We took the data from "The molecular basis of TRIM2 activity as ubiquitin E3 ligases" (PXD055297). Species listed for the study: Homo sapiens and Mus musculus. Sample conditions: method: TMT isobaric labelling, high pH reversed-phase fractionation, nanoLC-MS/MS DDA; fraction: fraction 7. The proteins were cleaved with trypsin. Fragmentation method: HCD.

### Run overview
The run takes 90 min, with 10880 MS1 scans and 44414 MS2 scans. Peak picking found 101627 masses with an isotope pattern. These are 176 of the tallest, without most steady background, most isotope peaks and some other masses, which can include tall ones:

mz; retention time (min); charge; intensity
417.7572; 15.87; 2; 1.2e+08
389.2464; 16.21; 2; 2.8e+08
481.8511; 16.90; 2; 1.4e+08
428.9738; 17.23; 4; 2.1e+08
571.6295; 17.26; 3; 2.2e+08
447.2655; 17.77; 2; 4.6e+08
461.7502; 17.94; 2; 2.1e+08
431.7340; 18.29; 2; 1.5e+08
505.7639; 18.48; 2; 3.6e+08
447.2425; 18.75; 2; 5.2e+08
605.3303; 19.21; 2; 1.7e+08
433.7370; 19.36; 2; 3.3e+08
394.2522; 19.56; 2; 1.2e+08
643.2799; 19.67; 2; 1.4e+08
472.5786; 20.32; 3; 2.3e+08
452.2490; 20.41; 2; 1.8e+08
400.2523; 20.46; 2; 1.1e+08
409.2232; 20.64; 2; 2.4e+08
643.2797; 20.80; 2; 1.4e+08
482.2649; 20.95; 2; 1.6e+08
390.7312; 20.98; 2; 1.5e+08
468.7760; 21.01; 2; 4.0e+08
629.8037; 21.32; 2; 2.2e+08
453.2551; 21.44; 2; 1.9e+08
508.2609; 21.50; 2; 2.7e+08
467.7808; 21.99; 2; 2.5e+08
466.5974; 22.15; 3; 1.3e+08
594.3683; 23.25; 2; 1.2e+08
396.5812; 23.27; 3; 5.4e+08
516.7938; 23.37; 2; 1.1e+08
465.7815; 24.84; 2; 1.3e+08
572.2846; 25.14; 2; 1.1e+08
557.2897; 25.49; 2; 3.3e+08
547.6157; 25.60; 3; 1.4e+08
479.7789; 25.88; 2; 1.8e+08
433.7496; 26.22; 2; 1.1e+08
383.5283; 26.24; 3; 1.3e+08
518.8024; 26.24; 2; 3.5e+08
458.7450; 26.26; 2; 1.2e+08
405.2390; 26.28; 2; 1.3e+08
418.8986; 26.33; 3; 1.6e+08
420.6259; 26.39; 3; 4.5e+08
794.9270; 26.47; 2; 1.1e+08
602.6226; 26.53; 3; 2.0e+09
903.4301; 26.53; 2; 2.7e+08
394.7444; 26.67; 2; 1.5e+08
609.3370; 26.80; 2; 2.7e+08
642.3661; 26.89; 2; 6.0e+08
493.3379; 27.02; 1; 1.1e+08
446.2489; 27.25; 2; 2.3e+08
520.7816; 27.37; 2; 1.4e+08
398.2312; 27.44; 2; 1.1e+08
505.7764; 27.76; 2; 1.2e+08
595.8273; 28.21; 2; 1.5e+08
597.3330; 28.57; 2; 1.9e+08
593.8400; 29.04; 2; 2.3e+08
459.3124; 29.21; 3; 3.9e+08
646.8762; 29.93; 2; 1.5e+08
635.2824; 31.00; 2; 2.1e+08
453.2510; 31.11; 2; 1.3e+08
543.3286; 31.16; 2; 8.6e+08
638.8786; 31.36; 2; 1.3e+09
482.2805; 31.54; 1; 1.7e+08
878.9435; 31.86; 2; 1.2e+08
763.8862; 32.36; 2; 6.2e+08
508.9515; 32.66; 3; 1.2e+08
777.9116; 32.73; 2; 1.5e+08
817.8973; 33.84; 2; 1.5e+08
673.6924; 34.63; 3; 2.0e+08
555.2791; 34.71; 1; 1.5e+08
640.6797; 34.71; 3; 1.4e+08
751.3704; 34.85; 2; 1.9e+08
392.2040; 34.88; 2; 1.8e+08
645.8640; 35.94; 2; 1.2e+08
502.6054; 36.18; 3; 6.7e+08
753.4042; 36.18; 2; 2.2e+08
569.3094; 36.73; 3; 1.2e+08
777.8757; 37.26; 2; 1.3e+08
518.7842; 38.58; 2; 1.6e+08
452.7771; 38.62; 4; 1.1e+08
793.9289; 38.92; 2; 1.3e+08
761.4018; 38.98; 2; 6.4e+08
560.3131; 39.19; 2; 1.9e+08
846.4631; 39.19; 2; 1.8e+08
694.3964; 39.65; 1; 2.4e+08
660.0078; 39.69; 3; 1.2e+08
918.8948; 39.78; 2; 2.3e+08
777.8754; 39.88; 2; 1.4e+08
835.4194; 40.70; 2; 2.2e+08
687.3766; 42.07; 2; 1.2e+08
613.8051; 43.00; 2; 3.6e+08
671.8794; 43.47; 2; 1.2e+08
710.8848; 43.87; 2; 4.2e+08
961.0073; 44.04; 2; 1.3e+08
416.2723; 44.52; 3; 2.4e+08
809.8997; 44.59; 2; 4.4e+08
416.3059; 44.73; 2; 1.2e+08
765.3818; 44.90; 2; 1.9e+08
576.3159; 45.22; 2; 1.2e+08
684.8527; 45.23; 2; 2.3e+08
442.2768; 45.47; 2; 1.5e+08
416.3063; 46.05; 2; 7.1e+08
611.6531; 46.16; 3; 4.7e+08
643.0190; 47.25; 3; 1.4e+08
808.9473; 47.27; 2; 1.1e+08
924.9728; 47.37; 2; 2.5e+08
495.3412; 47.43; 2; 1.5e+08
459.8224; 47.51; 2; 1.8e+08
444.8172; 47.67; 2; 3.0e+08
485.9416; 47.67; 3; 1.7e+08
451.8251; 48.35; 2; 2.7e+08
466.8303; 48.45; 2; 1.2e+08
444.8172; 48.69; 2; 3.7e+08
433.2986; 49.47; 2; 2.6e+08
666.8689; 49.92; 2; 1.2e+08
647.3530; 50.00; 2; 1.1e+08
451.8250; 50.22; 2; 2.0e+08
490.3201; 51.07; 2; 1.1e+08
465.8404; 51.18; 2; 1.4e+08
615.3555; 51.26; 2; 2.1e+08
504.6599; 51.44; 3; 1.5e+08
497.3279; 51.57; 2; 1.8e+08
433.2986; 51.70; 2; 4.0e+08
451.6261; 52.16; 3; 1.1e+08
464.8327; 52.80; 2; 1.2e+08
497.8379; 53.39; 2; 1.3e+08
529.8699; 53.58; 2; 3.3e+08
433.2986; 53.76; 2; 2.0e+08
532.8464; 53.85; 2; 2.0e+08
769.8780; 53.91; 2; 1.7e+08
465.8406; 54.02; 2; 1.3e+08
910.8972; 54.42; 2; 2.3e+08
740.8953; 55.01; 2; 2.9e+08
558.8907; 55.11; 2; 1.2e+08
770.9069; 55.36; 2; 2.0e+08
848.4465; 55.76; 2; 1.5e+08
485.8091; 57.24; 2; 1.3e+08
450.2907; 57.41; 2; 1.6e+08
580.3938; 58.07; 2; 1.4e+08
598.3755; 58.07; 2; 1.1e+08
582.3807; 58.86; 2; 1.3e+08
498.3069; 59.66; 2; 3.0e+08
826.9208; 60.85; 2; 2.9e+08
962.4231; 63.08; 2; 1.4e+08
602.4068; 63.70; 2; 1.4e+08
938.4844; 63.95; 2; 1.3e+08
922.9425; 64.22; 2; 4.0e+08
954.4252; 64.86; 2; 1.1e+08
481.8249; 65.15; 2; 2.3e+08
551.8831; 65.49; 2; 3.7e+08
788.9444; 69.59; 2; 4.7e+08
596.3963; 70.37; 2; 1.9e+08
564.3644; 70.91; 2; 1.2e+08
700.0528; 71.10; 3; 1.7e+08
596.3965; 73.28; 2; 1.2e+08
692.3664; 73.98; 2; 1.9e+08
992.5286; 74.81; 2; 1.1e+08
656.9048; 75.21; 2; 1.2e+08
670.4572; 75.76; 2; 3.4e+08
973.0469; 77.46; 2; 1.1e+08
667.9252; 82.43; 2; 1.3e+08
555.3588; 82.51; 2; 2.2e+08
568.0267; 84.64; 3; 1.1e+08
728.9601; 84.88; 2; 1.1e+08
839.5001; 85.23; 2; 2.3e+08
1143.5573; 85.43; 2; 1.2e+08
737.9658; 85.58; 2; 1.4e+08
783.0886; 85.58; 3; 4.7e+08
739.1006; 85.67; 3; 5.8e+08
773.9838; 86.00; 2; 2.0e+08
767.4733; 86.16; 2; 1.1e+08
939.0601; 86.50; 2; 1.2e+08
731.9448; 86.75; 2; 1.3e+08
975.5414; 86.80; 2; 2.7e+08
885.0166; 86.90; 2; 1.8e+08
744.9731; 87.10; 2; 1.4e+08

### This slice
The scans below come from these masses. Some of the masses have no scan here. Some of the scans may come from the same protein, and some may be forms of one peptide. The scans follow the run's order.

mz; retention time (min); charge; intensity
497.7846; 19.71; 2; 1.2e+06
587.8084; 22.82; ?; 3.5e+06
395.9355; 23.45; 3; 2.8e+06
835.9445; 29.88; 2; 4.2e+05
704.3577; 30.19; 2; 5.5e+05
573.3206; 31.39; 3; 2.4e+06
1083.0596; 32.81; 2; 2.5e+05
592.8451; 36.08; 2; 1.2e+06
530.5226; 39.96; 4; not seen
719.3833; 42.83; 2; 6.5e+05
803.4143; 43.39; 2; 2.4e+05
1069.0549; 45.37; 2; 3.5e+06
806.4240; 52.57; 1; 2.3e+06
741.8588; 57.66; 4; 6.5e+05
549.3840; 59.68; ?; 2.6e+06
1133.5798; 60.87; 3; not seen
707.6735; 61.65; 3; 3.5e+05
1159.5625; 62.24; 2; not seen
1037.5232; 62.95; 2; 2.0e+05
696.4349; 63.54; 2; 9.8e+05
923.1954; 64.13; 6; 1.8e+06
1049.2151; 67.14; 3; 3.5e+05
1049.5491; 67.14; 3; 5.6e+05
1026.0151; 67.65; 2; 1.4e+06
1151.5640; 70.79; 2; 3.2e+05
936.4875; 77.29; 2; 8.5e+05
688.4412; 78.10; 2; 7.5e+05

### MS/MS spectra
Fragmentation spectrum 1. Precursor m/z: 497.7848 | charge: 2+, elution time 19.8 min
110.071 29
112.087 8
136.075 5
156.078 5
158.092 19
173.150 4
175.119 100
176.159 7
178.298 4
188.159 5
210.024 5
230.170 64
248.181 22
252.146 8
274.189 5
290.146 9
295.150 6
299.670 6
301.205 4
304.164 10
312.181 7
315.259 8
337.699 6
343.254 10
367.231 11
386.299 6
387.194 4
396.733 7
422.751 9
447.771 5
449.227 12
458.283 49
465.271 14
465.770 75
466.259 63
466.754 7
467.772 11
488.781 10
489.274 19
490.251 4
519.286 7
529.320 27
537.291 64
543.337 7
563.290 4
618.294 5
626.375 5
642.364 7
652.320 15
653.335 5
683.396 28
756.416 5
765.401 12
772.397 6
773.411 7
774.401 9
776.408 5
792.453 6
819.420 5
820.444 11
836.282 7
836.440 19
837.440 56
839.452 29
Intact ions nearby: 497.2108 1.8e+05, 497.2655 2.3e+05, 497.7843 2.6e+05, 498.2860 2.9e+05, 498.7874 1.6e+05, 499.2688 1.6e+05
Fragment annotation: no ion series assigned
First choice: unknown

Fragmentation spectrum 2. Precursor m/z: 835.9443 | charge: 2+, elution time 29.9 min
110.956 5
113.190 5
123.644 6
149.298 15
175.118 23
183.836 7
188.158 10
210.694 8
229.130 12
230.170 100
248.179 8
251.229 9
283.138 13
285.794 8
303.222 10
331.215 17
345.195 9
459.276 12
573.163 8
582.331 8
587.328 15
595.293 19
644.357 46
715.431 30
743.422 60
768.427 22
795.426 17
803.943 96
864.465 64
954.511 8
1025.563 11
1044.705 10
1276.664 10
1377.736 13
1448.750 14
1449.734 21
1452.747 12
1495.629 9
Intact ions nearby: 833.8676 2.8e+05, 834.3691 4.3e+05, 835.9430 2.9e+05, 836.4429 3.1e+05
Fragment annotation: 175.118 -> y1 +R; 331.215 -> b1 +(tmt)-T; 459.276 -> b2 +Q; 587.328 -> b3 +Q; 644.357 -> b4 +G; 743.422 -> b5 +V; 1025.563 -> b8 +PGQ; 582.331 -> y5-CH4SO; 864.465 -> y8-CH4SO; 1276.664 -> y12-CH4SO; 303.222 -> a1; 715.431 -> a5; 803.943 -> precursor-CH4SO²⁺; 283.138 -> internal PGQ; 230.170 -> intact tag
First choice: (tmt)-TQQGVPGQPM(ox)NLR
Certainty: confident, 99%
Alternatives: n/a

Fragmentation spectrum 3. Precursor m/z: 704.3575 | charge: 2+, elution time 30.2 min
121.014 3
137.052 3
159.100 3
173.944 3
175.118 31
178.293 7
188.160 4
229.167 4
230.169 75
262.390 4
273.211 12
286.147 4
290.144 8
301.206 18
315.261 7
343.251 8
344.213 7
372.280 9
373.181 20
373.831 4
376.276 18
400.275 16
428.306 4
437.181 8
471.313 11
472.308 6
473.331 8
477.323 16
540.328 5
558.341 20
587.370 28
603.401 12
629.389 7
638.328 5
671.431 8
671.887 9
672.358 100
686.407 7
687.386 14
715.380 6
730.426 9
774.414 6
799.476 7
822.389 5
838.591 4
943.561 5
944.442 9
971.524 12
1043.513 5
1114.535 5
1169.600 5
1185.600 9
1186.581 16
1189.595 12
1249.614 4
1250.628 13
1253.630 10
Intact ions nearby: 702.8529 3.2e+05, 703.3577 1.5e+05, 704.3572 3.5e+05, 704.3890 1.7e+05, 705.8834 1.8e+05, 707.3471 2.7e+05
Fragment annotation: 175.118 -> y1 +R; 290.144 -> y2 +D; 437.181 -> y3 +M(ox); 301.206 -> b1 +(tmt)-A; 400.275 -> b2 +V; 471.313 -> b3 +A; 558.341 -> b4 +S; 671.431 -> b5 +L; 799.476 -> b6 +Q; 971.524 -> b8 +GD; 373.181 -> y3-CH4SO; 944.442 -> y9-CH4SO; 1043.513 -> y10-CH4SO; 540.328 -> b4-H2O; 1169.600 -> b10-CH4SO; 273.211 -> a1; 372.280 -> a2; 672.358 -> precursor-CH4SO²⁺; 230.169 -> intact tag
First choice: (tmt)-AVASLQGDM(ox)DR
Certainty: confident, 99%
Alternatives: n/a

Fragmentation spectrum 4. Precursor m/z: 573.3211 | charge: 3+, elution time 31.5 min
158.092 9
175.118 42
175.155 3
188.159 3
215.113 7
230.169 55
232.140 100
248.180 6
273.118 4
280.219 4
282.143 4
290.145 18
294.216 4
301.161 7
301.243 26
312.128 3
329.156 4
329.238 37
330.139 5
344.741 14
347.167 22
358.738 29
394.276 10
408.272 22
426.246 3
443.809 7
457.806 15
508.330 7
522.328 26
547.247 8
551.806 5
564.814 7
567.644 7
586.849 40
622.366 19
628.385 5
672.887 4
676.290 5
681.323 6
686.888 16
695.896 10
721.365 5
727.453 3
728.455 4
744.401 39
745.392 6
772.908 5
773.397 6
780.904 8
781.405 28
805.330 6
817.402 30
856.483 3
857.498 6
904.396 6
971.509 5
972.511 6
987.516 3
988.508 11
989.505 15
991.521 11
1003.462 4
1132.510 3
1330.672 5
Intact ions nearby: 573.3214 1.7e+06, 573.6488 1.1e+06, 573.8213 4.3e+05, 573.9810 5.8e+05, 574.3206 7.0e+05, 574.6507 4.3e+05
Fragment annotation: 175.118 -> y1 +R; 232.140 -> y2 +G; 294.216 -> b1²⁺ +(tmt)-K(tmt); 358.738 -> b2²⁺ +E; 408.272 -> b3²⁺ +V; 457.806 -> b4²⁺ +V; 522.328 -> b5²⁺ +E; 586.849 -> b6²⁺ +E; 622.366 -> b7²⁺ +A; 686.888 -> b8²⁺ +E; 158.092 -> y1-NH3; 215.113 -> y2-NH3; 329.156 -> y3-NH3; 567.644 -> precursor-NH3³⁺; 230.169 -> intact tag
First choice: (tmt)-K(tmt)EVVEEAENGR
Certainty: confident, 99%
Alternatives: n/a

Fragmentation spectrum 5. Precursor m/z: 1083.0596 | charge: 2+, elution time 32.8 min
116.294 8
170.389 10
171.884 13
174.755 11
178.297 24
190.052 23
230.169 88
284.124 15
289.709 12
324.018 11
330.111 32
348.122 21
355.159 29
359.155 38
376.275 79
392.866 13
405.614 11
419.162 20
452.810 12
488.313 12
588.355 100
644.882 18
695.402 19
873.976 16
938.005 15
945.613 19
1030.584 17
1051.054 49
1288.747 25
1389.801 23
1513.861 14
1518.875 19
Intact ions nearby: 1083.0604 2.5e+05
Fragment annotation: 376.275 -> y1 +K(tmt); 588.355 -> y3 +PD; 945.613 -> y4 +K(tmt); 1288.747 -> y8; 644.882 -> y8²⁺; 1389.801 -> y9 +T; 695.402 -> y9²⁺; 1518.875 -> y10 +E; 873.976 -> y12²⁺ +EV; 938.005 -> y14²⁺ +GA; 190.052 -> b1 +(ac)-M(ox); 348.122 -> b3 +TG; 419.162 -> b4 +A; 284.124 -> b3-CH4SO; 330.111 -> b3-H2O; 355.159 -> b4-CH4SO; 1051.054 -> precursor-CH4SO²⁺; 359.155 -> internal TGAE; 230.169 -> intact tag
First choice: (ac)-M(ox)TGAEVETGSQAK(tmt)PDK(tmt)
Certainty: confident, 99%
Alternatives: n/a

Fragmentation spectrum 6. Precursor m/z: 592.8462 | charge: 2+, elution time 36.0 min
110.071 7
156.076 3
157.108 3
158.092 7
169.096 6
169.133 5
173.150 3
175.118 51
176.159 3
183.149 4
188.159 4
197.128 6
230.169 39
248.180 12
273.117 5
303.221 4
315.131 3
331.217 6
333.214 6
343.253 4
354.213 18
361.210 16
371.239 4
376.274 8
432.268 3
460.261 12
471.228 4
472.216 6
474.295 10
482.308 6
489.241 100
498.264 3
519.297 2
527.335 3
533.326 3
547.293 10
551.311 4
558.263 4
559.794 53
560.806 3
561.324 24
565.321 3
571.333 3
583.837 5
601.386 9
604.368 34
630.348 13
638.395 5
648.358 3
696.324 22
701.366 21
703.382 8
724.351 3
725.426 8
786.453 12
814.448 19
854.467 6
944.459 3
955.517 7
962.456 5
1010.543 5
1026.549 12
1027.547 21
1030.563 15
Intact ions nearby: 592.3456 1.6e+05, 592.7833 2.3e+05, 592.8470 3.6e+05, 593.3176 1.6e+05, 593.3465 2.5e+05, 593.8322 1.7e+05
Fragment annotation: 175.118 -> y1 +R; 371.239 -> y3 +PV; 638.395 -> y6 +PGI; 725.426 -> y7 +S; 854.467 -> y8 +E; 331.217 -> b1 +(tmt)-T; 460.261 -> b2 +E; 547.293 -> b3 +S; 701.366 -> b5 +PG; 814.448 -> b6 +I; 157.108 -> y1-H2O; 158.092 -> y1-NH3; 354.213 -> y3-NH3; 303.221 -> a1; 432.268 -> a2; 519.297 -> a3; 786.453 -> a6; 583.837 -> precursor-H2O²⁺; 230.169 -> intact tag
First choice: (tmt)-TESPGIPVR
Certainty: confident, 99%
Alternatives: n/a

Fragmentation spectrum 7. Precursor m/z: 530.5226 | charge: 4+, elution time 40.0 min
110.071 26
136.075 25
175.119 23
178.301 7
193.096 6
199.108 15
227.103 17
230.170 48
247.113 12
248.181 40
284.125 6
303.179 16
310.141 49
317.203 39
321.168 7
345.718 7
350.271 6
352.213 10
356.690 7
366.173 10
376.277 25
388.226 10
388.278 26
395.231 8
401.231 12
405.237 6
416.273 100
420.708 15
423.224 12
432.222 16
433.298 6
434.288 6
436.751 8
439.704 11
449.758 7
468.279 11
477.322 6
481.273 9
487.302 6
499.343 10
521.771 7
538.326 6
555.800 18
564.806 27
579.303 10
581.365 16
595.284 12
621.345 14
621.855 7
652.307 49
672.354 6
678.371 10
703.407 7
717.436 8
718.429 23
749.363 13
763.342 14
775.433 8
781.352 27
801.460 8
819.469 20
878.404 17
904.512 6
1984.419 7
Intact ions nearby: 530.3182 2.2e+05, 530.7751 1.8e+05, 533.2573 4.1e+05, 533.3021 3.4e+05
Fragment annotation: 175.119 -> y1 +R; 303.179 -> y2 +Q; 432.222 -> y3 +E; 595.284 -> y4 +Y; 652.307 -> y5 +G; 781.352 -> y6 +E; 878.404 -> y7 +P; 439.704 -> y7²⁺; 468.279 -> b2 +(tmt)-TH; 581.365 -> b3 +L; 718.429 -> b4 +H; 819.469 -> b5 +T; 564.806 -> b8²⁺ +PPD; 621.345 -> b9²⁺ +L; 763.342 -> y6-H2O; 801.460 -> b5-H2O; 401.231 -> b5-H2O²⁺; 449.758 -> b6-H2O²⁺; 555.800 -> b8-H2O²⁺; 284.125 -> internal PEG; 310.141 -> internal PPD; 423.224 -> internal PPDL; 110.071 -> Imm-H; 136.075 -> Imm-Y; 230.170 -> intact tag
First choice: (tmt)-THLHTPPDLPEGYEQR
Certainty: confident, 99%
Alternatives: n/a

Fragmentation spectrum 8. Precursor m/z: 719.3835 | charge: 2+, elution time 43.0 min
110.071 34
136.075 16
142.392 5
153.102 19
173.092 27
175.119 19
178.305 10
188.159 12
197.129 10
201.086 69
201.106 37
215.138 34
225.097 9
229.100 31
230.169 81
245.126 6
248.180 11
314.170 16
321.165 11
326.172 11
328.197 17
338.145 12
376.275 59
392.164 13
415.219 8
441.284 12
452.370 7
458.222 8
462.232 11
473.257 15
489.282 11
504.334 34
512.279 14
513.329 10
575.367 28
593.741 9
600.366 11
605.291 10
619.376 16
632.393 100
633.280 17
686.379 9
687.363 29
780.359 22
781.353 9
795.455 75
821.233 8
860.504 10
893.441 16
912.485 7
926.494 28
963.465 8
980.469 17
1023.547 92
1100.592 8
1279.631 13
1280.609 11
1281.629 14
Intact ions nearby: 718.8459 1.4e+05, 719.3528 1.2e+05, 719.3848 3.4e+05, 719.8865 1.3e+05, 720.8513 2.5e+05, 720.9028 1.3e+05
Fragment annotation: no ion series assigned
First choice: unknown

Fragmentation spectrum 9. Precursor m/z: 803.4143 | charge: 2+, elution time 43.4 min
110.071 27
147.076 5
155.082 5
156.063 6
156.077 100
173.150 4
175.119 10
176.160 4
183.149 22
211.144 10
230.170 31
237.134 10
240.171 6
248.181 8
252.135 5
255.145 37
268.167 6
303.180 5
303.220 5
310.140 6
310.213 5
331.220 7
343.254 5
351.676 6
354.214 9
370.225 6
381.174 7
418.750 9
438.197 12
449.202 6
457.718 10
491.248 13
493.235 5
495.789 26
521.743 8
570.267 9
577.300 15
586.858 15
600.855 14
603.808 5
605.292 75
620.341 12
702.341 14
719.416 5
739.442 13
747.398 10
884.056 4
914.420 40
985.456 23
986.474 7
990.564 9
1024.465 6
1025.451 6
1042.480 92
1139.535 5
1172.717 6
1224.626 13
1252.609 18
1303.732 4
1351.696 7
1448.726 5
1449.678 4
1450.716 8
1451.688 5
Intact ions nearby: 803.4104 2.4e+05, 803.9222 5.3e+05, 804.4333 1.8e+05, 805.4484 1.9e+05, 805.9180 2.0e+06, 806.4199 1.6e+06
Fragment annotation: 156.077 -> y1 +H; 255.145 -> y2 +V; 354.214 -> y3 +V; 331.220 -> b1 +(tmt)-T; 491.248 -> b2 +C(cam); 605.292 -> b3 +N; 702.341 -> b4 +P; 914.420 -> b6 +PD; 985.456 -> b7 +A; 1042.480 -> b8 +G; 1139.535 -> b9 +P; 1252.609 -> b10 +I; 1351.696 -> b11 +V; 237.134 -> y2-H2O; 1024.465 -> b8-H2O; 1025.451 -> b8-NH3; 303.220 -> a1; 577.300 -> a3; 1224.626 -> a10; 155.082 -> internal GP; 183.149 -> internal PI-CO; 211.144 -> internal PI; 268.167 -> internal GPI; 310.140 -> internal PPD; 310.213 -> internal PIV; 381.174 -> internal PPDA; 438.197 -> internal PPDAG; 110.071 -> Imm-H; 230.170 -> intact tag
First choice: (tmt)-TC(cam)NPPDAGPIVVH
Certainty: confident, 99%
Alternatives: n/a

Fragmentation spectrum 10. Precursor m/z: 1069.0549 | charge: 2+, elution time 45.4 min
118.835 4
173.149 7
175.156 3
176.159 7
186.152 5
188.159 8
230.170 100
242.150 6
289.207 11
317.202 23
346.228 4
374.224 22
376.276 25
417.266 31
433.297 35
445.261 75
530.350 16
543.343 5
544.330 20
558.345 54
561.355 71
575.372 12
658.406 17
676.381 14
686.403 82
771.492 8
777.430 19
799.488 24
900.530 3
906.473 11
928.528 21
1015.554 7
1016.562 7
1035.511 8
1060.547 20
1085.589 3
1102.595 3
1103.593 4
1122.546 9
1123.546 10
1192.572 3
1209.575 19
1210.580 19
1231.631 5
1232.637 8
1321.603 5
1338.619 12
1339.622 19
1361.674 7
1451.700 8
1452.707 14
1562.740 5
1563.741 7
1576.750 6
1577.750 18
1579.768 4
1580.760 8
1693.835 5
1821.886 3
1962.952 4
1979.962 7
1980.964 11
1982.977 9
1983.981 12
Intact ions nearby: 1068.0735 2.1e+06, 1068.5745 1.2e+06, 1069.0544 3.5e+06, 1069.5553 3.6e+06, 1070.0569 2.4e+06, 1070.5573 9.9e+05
Fragment annotation: 376.276 -> y1 +K(tmt); 433.297 -> y2 +G; 561.355 -> y3 +Q; 676.381 -> y4 +D; 777.430 -> y5 +T; 906.473 -> y6 +E; 1035.511 -> y7 +E; 1122.546 -> y8 +S; 1209.575 -> y9 +S; 1338.619 -> y10 +E; 1451.700 -> y11 +I; 1579.768 -> y12 +Q; 317.202 -> b1 +(tmt)-S; 374.224 -> b2 +G; 445.261 -> b3 +A; 558.345 -> b4 +L; 686.403 -> b5 +Q; 799.488 -> b6 +I; 928.528 -> b7 +E; 1015.554 -> b8 +S; 1102.595 -> b9 +S; 1231.631 -> b10 +E; 1576.750 -> b13 +ETD; 543.343 -> y3-H2O; 544.330 -> y3-NH3; 1321.603 -> y10-NH3; 1562.740 -> y12-NH3; 289.207 -> a1; 346.228 -> a2; 417.266 -> a3; 530.350 -> a4; 658.406 -> a5; 771.492 -> a6; 900.530 -> a7; 1060.547 -> precursor-NH3²⁺; 242.150 -> internal LQ; 230.170 -> intact tag; 1016.562 -> b8 isotope; 1103.593 -> b9 isotope; 1123.546 -> y8 isotope; 1210.580 -> y9 isotope; 1339.622 -> y10 isotope; 1563.741 -> y12-NH3 isotope
First choice: (tmt)-SGALQIESSEETDQGK(tmt)
Certainty: confident, 99%
Alternatives: n/a

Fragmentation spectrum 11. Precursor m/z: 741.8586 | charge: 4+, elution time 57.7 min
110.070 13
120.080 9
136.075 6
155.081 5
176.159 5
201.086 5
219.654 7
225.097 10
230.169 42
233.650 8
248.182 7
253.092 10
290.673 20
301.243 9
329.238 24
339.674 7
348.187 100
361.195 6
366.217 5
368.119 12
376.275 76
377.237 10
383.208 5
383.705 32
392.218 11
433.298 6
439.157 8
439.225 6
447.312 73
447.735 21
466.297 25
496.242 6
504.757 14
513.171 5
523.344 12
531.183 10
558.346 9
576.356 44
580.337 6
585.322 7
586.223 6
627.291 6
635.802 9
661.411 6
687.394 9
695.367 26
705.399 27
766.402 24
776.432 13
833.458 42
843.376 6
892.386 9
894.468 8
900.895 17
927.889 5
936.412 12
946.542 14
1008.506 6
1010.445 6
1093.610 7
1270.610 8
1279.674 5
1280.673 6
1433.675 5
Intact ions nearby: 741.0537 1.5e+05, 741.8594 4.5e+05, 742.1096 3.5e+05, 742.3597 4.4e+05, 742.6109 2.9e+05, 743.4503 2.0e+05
Fragment annotation: 376.275 -> y1 +K(tmt); 447.312 -> y2 +A; 576.356 -> y3 +E; 705.399 -> y4 +E; 776.432 -> y5 +A; 833.458 -> y6 +G; 946.542 -> y7 +L; 1093.610 -> y8 +F; 1279.674 -> y10 +DA; 329.238 -> b1 +(tmt)-V; 466.297 -> b2 +H; 233.650 -> b2²⁺; 580.337 -> b3 +N; 290.673 -> b3²⁺; 695.367 -> b4 +D; 348.187 -> b4²⁺; 766.402 -> b5 +A; 383.705 -> b5²⁺; 894.468 -> b6 +Q; 447.735 -> b6²⁺; 1008.506 -> b7 +N; 504.757 -> b7²⁺; 1270.610 -> b9 +FD; 635.802 -> b9²⁺; 1433.675 -> b10 +Y; 843.376 -> b12²⁺ +DH; 900.895 -> b13²⁺ +D; 936.412 -> b14²⁺ +A; 558.346 -> y3-H2O; 687.394 -> y4-H2O; 339.674 -> b4-NH3²⁺; 439.225 -> b6-NH3²⁺; 496.242 -> b7-NH3²⁺; 627.291 -> b9-NH3²⁺; 892.386 -> b13-NH3²⁺; 927.889 -> b14-NH3²⁺; 301.243 -> a1; 201.086 -> internal AE; 225.097 -> internal DH-CO; 253.092 -> internal DH; 368.119 -> internal DHD; 439.157 -> internal DHDA; 531.183 -> internal DYDH; 110.070 -> Imm-H; 120.080 -> Imm-F; 136.075 -> Imm-Y; 230.169 -> intact tag; 1280.673 -> y10 isotope
First choice: (tmt)-VHNDAQNFDYDHDAFLGAEEAK(tmt)
Certainty: confident, 99%
Alternatives: n/a

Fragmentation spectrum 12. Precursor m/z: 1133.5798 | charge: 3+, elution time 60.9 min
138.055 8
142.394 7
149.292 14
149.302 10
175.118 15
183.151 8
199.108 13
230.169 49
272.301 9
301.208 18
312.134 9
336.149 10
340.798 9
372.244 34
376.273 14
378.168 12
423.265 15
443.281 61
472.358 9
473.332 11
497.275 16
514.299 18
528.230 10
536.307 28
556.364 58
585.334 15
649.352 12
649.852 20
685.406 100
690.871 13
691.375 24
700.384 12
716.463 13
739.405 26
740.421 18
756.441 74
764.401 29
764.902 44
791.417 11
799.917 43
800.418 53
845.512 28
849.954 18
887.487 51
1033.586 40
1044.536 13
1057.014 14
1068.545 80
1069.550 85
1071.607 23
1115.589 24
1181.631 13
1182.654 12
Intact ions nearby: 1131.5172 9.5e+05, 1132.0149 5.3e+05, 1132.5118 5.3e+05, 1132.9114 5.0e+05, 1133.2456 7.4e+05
Fragment annotation: 175.118 -> y1 +R; 514.299 -> y4 +PIE; 739.405 -> y6 +PQ; 1068.545 -> y9 +PTM; 1181.631 -> y10 +I; 716.463 -> b2 +(tmt)-K(tmt)E; 845.512 -> b3 +E; 423.265 -> b3²⁺; 1071.607 -> b5 +PE; 536.307 -> b5²⁺; 649.352 -> b7²⁺ +PE; 764.401 -> b9²⁺ +TE; 799.917 -> b10²⁺ +A; 497.275 -> y4-NH3; 690.871 -> b8-H2O²⁺; 528.230 -> internal PETEA; 230.169 -> intact tag; 649.852 -> b7²⁺ isotope; 691.375 -> b8-H2O²⁺ isotope; 764.902 -> b9²⁺ isotope; 800.418 -> b10²⁺ isotope; 1069.550 -> y9 isotope
First choice: (tmt)-K(tmt)EEPEPETEAVSSSQEIPTMPQPIER as its M+2 isotope
Certainty: fairly confident, 90%
Alternatives: n/a

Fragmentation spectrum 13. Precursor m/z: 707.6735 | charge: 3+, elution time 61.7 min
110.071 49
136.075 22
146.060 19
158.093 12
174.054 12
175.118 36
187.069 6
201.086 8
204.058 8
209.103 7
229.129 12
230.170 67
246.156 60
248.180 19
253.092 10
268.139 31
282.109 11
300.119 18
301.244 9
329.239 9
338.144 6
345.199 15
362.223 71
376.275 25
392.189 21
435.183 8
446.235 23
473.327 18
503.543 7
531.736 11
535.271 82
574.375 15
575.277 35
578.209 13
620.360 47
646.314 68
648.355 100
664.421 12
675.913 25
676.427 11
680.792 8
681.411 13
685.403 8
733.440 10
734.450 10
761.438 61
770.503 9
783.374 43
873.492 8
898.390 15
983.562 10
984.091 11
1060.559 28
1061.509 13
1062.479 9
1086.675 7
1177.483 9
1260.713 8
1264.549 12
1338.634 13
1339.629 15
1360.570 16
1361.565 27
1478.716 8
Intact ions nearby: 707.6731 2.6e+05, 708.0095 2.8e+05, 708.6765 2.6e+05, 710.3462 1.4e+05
Fragment annotation: 175.118 -> y1 +R; 246.156 -> y2 +A; 446.235 -> y4 +AE; 575.277 -> y5 +E; 646.314 -> y6 +A; 783.374 -> y7 +H; 392.189 -> y7²⁺; 1360.570 -> y12; 680.792 -> y12²⁺; 345.199 -> b1 +(tmt)-D; 535.271 -> b2 +W(kyn); 648.355 -> b3 +I; 761.438 -> b4 +L; 1060.559 -> b7 +PSD; 1338.634 -> b9 +YD; 158.093 -> y1-NH3; 229.129 -> y2-NH3; 620.360 -> a3; 733.440 -> a4; 201.086 -> internal AE; 209.103 -> internal HA; 253.092 -> internal DH; 282.109 -> internal PSD-H2O; 300.119 -> internal PSD; 338.144 -> internal HAE; 578.209 -> internal PSDYD; 110.071 -> Imm-H; 136.075 -> Imm-Y; 230.170 -> intact tag; 1339.629 -> b9 isotope; 1361.565 -> y12 isotope
First choice: (tmt)-DW(kyn)ILPSDYDHAEAEAR
Certainty: fairly confident, 90%
Alternatives: n/a

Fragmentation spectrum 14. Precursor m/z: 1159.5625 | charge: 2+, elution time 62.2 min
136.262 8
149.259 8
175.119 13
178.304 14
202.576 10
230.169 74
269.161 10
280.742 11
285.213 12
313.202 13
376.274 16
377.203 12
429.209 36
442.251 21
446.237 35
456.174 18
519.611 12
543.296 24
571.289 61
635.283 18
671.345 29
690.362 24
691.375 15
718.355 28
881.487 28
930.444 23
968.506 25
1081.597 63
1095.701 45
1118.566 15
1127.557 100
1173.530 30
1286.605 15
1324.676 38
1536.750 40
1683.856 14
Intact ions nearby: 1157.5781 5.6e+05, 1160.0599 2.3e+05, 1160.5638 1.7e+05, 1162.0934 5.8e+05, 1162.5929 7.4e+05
Fragment annotation: 175.119 -> y1 +R; 446.237 -> y4 +PSS; 671.345 -> y6 +PQ; 881.487 -> y8 +PL; 968.506 -> y9 +S; 1081.597 -> y10 +I; 1324.676 -> y12 +QD; 1536.750 -> y14 +PD; 1683.856 -> y15 +F; 377.203 -> b1 +(tmt)-M(ox); 635.283 -> b3 +EE; 429.209 -> y4-NH3; 442.251 -> b2-CH4SO; 571.289 -> b3-CH4SO; 718.355 -> b4-CH4SO; 930.444 -> b6-CH4SO; 1173.530 -> b8-CH4SO; 1286.605 -> b9-CH4SO; 1127.557 -> precursor-CH4SO²⁺; 456.174 -> internal PDQD; 230.169 -> intact tag
First choice: (tmt)-M(ox)EEFPDQDISPLPQPSSR
Certainty: confident, 99%
Alternatives: n/a

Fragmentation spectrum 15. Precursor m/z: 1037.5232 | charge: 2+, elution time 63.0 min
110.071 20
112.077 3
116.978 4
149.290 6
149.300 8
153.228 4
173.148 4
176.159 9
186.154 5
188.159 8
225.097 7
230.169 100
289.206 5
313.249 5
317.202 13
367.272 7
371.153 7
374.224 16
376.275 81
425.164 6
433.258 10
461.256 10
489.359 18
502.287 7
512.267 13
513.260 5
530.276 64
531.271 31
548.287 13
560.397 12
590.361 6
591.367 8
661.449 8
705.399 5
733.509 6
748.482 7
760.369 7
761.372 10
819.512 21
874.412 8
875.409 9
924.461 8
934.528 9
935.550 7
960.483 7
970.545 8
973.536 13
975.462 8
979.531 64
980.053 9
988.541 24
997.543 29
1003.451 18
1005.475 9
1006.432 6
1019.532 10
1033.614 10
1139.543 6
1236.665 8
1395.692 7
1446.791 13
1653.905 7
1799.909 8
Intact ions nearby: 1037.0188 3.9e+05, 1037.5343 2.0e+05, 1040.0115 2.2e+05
Fragment annotation: no ion series assigned
First choice: unknown

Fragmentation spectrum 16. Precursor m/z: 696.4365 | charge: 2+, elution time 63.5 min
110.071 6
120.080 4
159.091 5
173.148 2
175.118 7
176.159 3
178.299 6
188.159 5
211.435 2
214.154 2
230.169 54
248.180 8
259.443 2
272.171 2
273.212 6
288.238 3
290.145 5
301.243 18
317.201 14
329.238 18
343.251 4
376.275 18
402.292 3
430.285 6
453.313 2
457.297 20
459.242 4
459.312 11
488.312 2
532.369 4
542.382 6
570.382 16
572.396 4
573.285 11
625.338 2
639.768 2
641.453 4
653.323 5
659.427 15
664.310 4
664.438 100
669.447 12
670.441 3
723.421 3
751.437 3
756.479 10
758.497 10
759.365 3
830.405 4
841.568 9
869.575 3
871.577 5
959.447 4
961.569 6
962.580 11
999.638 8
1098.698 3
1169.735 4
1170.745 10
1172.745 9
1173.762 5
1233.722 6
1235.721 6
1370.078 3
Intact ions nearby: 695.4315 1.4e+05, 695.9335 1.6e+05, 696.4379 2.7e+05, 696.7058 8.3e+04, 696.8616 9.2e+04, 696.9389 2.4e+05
Fragment annotation: 376.275 -> y1 +K(tmt); 723.421 -> y4 +SIM(ox); 329.238 -> b1 +(tmt)-V; 457.297 -> b2 +Q; 570.382 -> b3 +L; 669.447 -> b4 +V; 756.479 -> b5 +S; 869.575 -> b6 +I; 459.312 -> y2-CH4SO; 572.396 -> y3-CH4SO; 659.427 -> y4-CH4SO; 758.497 -> y5-CH4SO; 871.577 -> y6-CH4SO; 999.638 -> y7-CH4SO; 301.243 -> a1; 542.382 -> a3; 641.453 -> a4; 841.568 -> a6; 664.438 -> precursor-CH4SO²⁺; 230.169 -> intact tag
First choice: (tmt)-VQLVSIM(ox)K(tmt)
Certainty: confident, 99%
Alternatives: n/a
Looks chimeric with: (tmt)-GGDNWAELMEVNHDDR/3 at m/z 696.32, with 175.118 -> y1; 290.145 -> y2; 459.242 -> b3; 573.285 -> b4; 759.365 -> b5; 959.447 -> b7

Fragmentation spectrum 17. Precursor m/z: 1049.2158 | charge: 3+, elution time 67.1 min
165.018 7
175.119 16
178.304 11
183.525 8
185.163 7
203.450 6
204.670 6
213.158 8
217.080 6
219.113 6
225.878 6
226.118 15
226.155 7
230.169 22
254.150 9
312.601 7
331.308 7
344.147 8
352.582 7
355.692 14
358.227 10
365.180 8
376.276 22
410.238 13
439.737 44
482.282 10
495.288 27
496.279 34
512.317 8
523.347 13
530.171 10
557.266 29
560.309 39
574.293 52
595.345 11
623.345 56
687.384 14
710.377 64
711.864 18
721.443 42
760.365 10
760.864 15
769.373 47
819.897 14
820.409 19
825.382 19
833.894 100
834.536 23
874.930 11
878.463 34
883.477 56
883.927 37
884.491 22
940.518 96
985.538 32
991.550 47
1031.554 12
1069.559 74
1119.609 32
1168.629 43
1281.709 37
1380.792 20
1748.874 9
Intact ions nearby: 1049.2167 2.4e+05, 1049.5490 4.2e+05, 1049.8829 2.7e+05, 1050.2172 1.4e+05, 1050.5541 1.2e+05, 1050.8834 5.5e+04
Fragment annotation: 175.119 -> y1 +R; 574.293 -> y5; 687.384 -> y6 +L; 940.518 -> y9 +GPV; 1069.559 -> y10 +E; 1168.629 -> y11 +V; 1281.709 -> y12 +L; 1380.792 -> y13 +V; 358.227 -> b1 +(tmt)-Q; 495.288 -> b2 +H; 623.345 -> b3 +Q; 710.377 -> b4 +S; 355.692 -> b4²⁺; 878.463 -> b6 +PA; 439.737 -> b6²⁺; 991.550 -> b7 +L; 496.279 -> b7²⁺; 1119.609 -> b8 +Q; 560.309 -> b8²⁺; 711.864 -> b11²⁺ +STD; 769.373 -> b12²⁺ +D; 833.894 -> b13²⁺ +E; 557.266 -> y5-NH3; 760.365 -> b12-H2O²⁺; 760.864 -> b12-NH3²⁺; 825.382 -> b13-NH3²⁺; 595.345 -> a3; 185.163 -> internal VL-CO; 213.158 -> internal VL; 217.080 -> internal TD; 226.118 -> internal PQ; 254.150 -> internal GPV; 344.147 -> internal DEV; 410.238 -> internal PALQ; 230.169 -> intact tag
First choice: (tmt)-QHQSPALQSTDDEVVLVEGPVLPQSSR
Certainty: confident, 99%
Alternatives: n/a

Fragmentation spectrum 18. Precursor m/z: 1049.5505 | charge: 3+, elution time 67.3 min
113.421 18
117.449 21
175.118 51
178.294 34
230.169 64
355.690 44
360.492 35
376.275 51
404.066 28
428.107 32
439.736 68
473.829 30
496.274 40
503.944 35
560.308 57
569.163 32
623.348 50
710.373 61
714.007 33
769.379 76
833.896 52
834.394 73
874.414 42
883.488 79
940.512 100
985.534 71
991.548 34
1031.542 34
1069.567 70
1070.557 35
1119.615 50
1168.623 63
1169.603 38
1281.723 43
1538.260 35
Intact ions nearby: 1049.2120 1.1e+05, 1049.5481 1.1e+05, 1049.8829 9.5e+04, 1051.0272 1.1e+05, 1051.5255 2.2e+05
Fragment annotation: 175.118 -> y1 +R; 883.488 -> y8; 940.512 -> y9 +G; 1069.567 -> y10 +E; 1168.623 -> y11 +V; 1281.723 -> y12 +L; 623.348 -> b3 +(tmt)-QHQ; 710.373 -> b4 +S; 355.690 -> b4²⁺; 439.736 -> b6²⁺ +PA; 991.548 -> b7 +L; 496.274 -> b7²⁺; 1119.615 -> b8 +Q; 560.308 -> b8²⁺; 769.379 -> b12²⁺; 833.896 -> b13²⁺ +E; 874.414 -> b14-H2O²⁺; 230.169 -> intact tag; 834.394 -> b13²⁺ isotope
First choice: (tmt)-QHQSPALQSTDDEVVLVEGPVLPQSSR as its M+1 isotope
Certainty: confident, 99%
Alternatives: n/a

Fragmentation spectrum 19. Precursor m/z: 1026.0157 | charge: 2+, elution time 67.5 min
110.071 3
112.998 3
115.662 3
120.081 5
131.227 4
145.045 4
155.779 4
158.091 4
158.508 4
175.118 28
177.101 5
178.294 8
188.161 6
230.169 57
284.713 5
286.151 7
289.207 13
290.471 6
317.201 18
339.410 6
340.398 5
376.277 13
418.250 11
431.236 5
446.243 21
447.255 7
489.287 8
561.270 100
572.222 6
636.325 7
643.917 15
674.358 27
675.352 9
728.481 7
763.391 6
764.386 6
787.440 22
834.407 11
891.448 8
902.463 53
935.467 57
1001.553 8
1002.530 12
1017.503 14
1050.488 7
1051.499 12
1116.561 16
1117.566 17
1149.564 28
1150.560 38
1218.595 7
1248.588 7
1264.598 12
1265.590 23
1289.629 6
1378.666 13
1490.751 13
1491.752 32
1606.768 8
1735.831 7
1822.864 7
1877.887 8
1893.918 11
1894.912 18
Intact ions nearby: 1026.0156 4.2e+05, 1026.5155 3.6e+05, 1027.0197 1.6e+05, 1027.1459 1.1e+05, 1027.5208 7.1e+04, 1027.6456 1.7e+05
Fragment annotation: 175.118 -> y1 +R; 431.236 -> y3 +QQ; 763.391 -> y7; 834.407 -> y8 +A; 935.467 -> y9 +T; 1050.488 -> y10 +D; 1149.564 -> y11 +V; 1264.598 -> y12 +D; 1490.751 -> y14 +LL; 317.201 -> b1 +(tmt)-S; 446.243 -> b2 +E; 561.270 -> b3 +D; 674.358 -> b4 +L; 787.440 -> b5 +L; 902.463 -> b6 +D; 1116.561 -> b8 +VD; 158.091 -> y1-NH3; 286.151 -> y2-NH3; 289.207 -> a1; 418.250 -> a2; 1017.503 -> precursor-NH3²⁺; 120.081 -> Imm-F; 230.169 -> intact tag; 1117.566 -> b8 isotope; 1150.560 -> y11 isotope
First choice: (tmt)-SEDLLDVDTAAGGFQQR
Certainty: confident, 99%
Alternatives: n/a

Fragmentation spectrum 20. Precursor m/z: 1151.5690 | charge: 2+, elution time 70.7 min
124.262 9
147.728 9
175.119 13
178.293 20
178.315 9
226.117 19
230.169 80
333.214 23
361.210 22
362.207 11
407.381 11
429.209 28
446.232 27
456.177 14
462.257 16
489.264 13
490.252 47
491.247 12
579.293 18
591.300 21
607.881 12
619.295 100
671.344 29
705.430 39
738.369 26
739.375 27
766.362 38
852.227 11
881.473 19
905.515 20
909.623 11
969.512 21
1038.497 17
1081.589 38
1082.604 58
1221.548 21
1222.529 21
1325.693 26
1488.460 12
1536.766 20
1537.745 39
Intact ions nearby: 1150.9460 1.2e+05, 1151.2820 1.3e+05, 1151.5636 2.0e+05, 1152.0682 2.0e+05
Against scan 14, the neutral mass is about 15.99 Da lighter. Shared peaks include that scan's y1, y4, y6, y8, y10 and y14. Moved by the same mass: that scan's b1 to 361.210, b3 to 619.295.
Fragment annotation: 175.119 -> y1 +R; 446.232 -> y4 +PSS; 671.344 -> y6 +PQ; 881.473 -> y8 +PL; 1081.589 -> y10 +IS; 1536.766 -> y14; 361.210 -> b1 +(tmt)-M; 490.252 -> b2 +E; 619.295 -> b3 +E; 766.362 -> b4 +F; 429.209 -> y4-NH3; 333.214 -> a1; 462.257 -> a2; 591.300 -> a3; 738.369 -> a4; 226.117 -> internal PQ; 230.169 -> intact tag
First choice: (tmt)-MEEFPDQDISPLPQPSSR
Certainty: confident, 99%
Alternatives: n/a

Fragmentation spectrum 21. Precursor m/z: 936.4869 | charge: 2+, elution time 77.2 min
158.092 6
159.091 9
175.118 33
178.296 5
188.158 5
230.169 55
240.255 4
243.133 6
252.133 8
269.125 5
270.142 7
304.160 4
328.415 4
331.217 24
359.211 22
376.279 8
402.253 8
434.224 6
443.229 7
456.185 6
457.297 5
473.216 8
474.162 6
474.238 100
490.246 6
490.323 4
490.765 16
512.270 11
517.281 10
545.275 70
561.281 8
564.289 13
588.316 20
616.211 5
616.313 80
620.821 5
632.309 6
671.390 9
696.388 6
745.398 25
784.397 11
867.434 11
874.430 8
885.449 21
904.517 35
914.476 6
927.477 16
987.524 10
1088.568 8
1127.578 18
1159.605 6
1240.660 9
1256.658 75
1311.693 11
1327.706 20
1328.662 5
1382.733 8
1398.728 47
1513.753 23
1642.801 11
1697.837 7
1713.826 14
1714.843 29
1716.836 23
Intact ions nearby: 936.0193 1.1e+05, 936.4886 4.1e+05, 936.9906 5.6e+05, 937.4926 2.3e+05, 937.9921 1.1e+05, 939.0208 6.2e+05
Fragment annotation: 175.118 -> y1 +R; 304.160 -> y2 +E; 490.246 -> y3 +W; 561.281 -> y4 +A; 632.309 -> y5 +A; 745.398 -> y6 +L; 874.430 -> y7 +E; 987.524 -> y8 +L; 1088.568 -> y9 +T; 1159.605 -> y10 +A; 1256.658 -> y11 +P; 1327.706 -> y12 +A; 1398.728 -> y13 +A; 1513.753 -> y14 +D; 359.211 -> b1 +(tmt)-E; 474.238 -> b2 +D; 545.275 -> b3 +A; 616.313 -> b4 +A; 784.397 -> b6 +PA; 885.449 -> b7 +T; 1127.578 -> b9 +LE; 1240.660 -> b10 +L; 1311.693 -> b11 +A; 1382.733 -> b12 +A; 1697.837 -> b14 +WE; 158.092 -> y1-NH3; 473.216 -> y3-NH3; 867.434 -> b7-H2O; 331.217 -> a1; 517.281 -> a3; 588.316 -> a4; 927.477 -> precursor-H2O²⁺; 243.133 -> internal LE; 252.133 -> internal PAT-H2O; 270.142 -> internal PAT; 512.270 -> internal PATLE; 159.091 -> Imm-W; 230.169 -> intact tag
First choice: (tmt)-EDAAPATLELAAWER
Certainty: confident, 99%
Alternatives: n/a

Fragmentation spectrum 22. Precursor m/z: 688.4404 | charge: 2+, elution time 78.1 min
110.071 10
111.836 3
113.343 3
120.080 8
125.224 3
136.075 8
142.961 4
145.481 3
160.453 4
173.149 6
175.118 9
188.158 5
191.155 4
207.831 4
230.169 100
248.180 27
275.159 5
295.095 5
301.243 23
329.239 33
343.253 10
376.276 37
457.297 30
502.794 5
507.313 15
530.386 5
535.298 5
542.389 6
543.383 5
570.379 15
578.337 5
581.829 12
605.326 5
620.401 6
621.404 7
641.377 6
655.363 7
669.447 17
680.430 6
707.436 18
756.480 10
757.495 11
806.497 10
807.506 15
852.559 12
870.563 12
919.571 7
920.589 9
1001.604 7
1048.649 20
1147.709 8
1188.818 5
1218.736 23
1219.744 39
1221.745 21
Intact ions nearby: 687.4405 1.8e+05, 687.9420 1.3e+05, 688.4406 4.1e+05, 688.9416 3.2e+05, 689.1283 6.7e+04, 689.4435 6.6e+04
Relative to scan 16, the neutral mass is about 15.99 Da lighter. Recurring here: scan 16's b1, b2, b3, b4, b5 and y1. Shifted by that mass: scan 16's y4 to 707.436.
Fragment annotation: 376.276 -> y1 +K(tmt); 507.313 -> y2 +M; 620.401 -> y3 +I; 707.436 -> y4 +S; 806.497 -> y5 +V; 919.571 -> y6 +L; 329.239 -> b1 +(tmt)-V; 457.297 -> b2 +Q; 570.379 -> b3 +L; 669.447 -> b4 +V; 756.480 -> b5 +S; 301.243 -> a1; 542.389 -> a3; 230.169 -> intact tag
First choice: (tmt)-VQLVSIMK(tmt)
Certainty: confident, 99%
Alternatives: n/a

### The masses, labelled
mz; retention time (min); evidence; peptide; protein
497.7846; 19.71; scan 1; unknown; -
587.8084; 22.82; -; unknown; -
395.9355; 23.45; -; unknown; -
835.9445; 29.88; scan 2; (tmt)-TQQGVPGQPM(ox)NLR; Ptprs
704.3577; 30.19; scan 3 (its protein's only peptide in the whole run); (tmt)-AVASLQGDM(ox)DR; Zmynd11 (rests on one peptide)
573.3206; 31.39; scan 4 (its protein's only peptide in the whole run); (tmt)-K(tmt)EVVEEAENGR; Ptma (rests on one peptide)
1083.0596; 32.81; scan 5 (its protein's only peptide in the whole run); (ac)-M(ox)TGAEVETGSQAK(tmt)PDK(tmt); Gprasp2 (rests on one peptide)
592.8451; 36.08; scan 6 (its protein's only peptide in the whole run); (tmt)-TESPGIPVR; ZNF362 (rests on one peptide)
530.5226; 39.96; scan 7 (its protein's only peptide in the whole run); (tmt)-THLHTPPDLPEGYEQR; Smurf2 (rests on one peptide)
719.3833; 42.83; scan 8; unknown; -
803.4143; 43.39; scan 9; (tmt)-TC(cam)NPPDAGPIVVH; Ptprs
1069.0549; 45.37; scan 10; (tmt)-SGALQIESSEETDQGK(tmt); Ptprs
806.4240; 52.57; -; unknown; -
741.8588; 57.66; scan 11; (tmt)-VHNDAQNFDYDHDAFLGAEEAK(tmt); Calu
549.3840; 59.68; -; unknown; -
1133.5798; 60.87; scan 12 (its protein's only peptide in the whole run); (tmt)-K(tmt)EEPEPETEAVSSSQEIPTMPQPIER as its M+2 isotope; Zmynd11 (rests on one peptide)
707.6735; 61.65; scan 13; (tmt)-DW(kyn)ILPSDYDHAEAEAR; Calu
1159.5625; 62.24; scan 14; (tmt)-M(ox)EEFPDQDISPLPQPSSR; Nfatc2ip
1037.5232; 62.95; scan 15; unknown; -
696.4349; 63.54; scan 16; (tmt)-VQLVSIM(ox)K(tmt); Ncdn
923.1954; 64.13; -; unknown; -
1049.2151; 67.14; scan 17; (tmt)-QHQSPALQSTDDEVVLVEGPVLPQSSR; Nfatc2ip
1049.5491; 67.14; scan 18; (tmt)-QHQSPALQSTDDEVVLVEGPVLPQSSR as its M+1 isotope; Nfatc2ip
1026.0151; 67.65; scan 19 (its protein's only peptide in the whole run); (tmt)-SEDLLDVDTAAGGFQQR; Fbxo3 (rests on one peptide)
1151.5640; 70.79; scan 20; (tmt)-MEEFPDQDISPLPQPSSR; Nfatc2ip
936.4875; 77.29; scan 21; (tmt)-EDAAPATLELAAWER; Ptprs
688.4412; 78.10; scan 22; (tmt)-VQLVSIMK(tmt); Ncdn

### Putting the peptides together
- Scans 2, 9, 10 and 21: 4 peptides of Receptor-type tyrosine-protein phosphatase S (Ptprs, B0V2N1). These scans cover residues 189-204, 507-519, 851-865 and 1535-1547 of its 1907 residues.
- Scans 3 and 12: 2 peptides of Zinc finger MYND domain-containing protein 11 (Zmynd11, Q8R5C8). These scans cover residues 408-433 and 516-526 of its 602 residues.
- Scans 11 and 13: 2 peptides of Calumenin (Calu, O35887). These scans cover residues 38-59 and 256-271 of its 315 residues.
- Scans 14, 17, 18 and 20: 2 peptides of NFATC2-interacting protein (Nfatc2ip, O09130). These scans cover residues 182-199 and 230-256 of its 412 residues.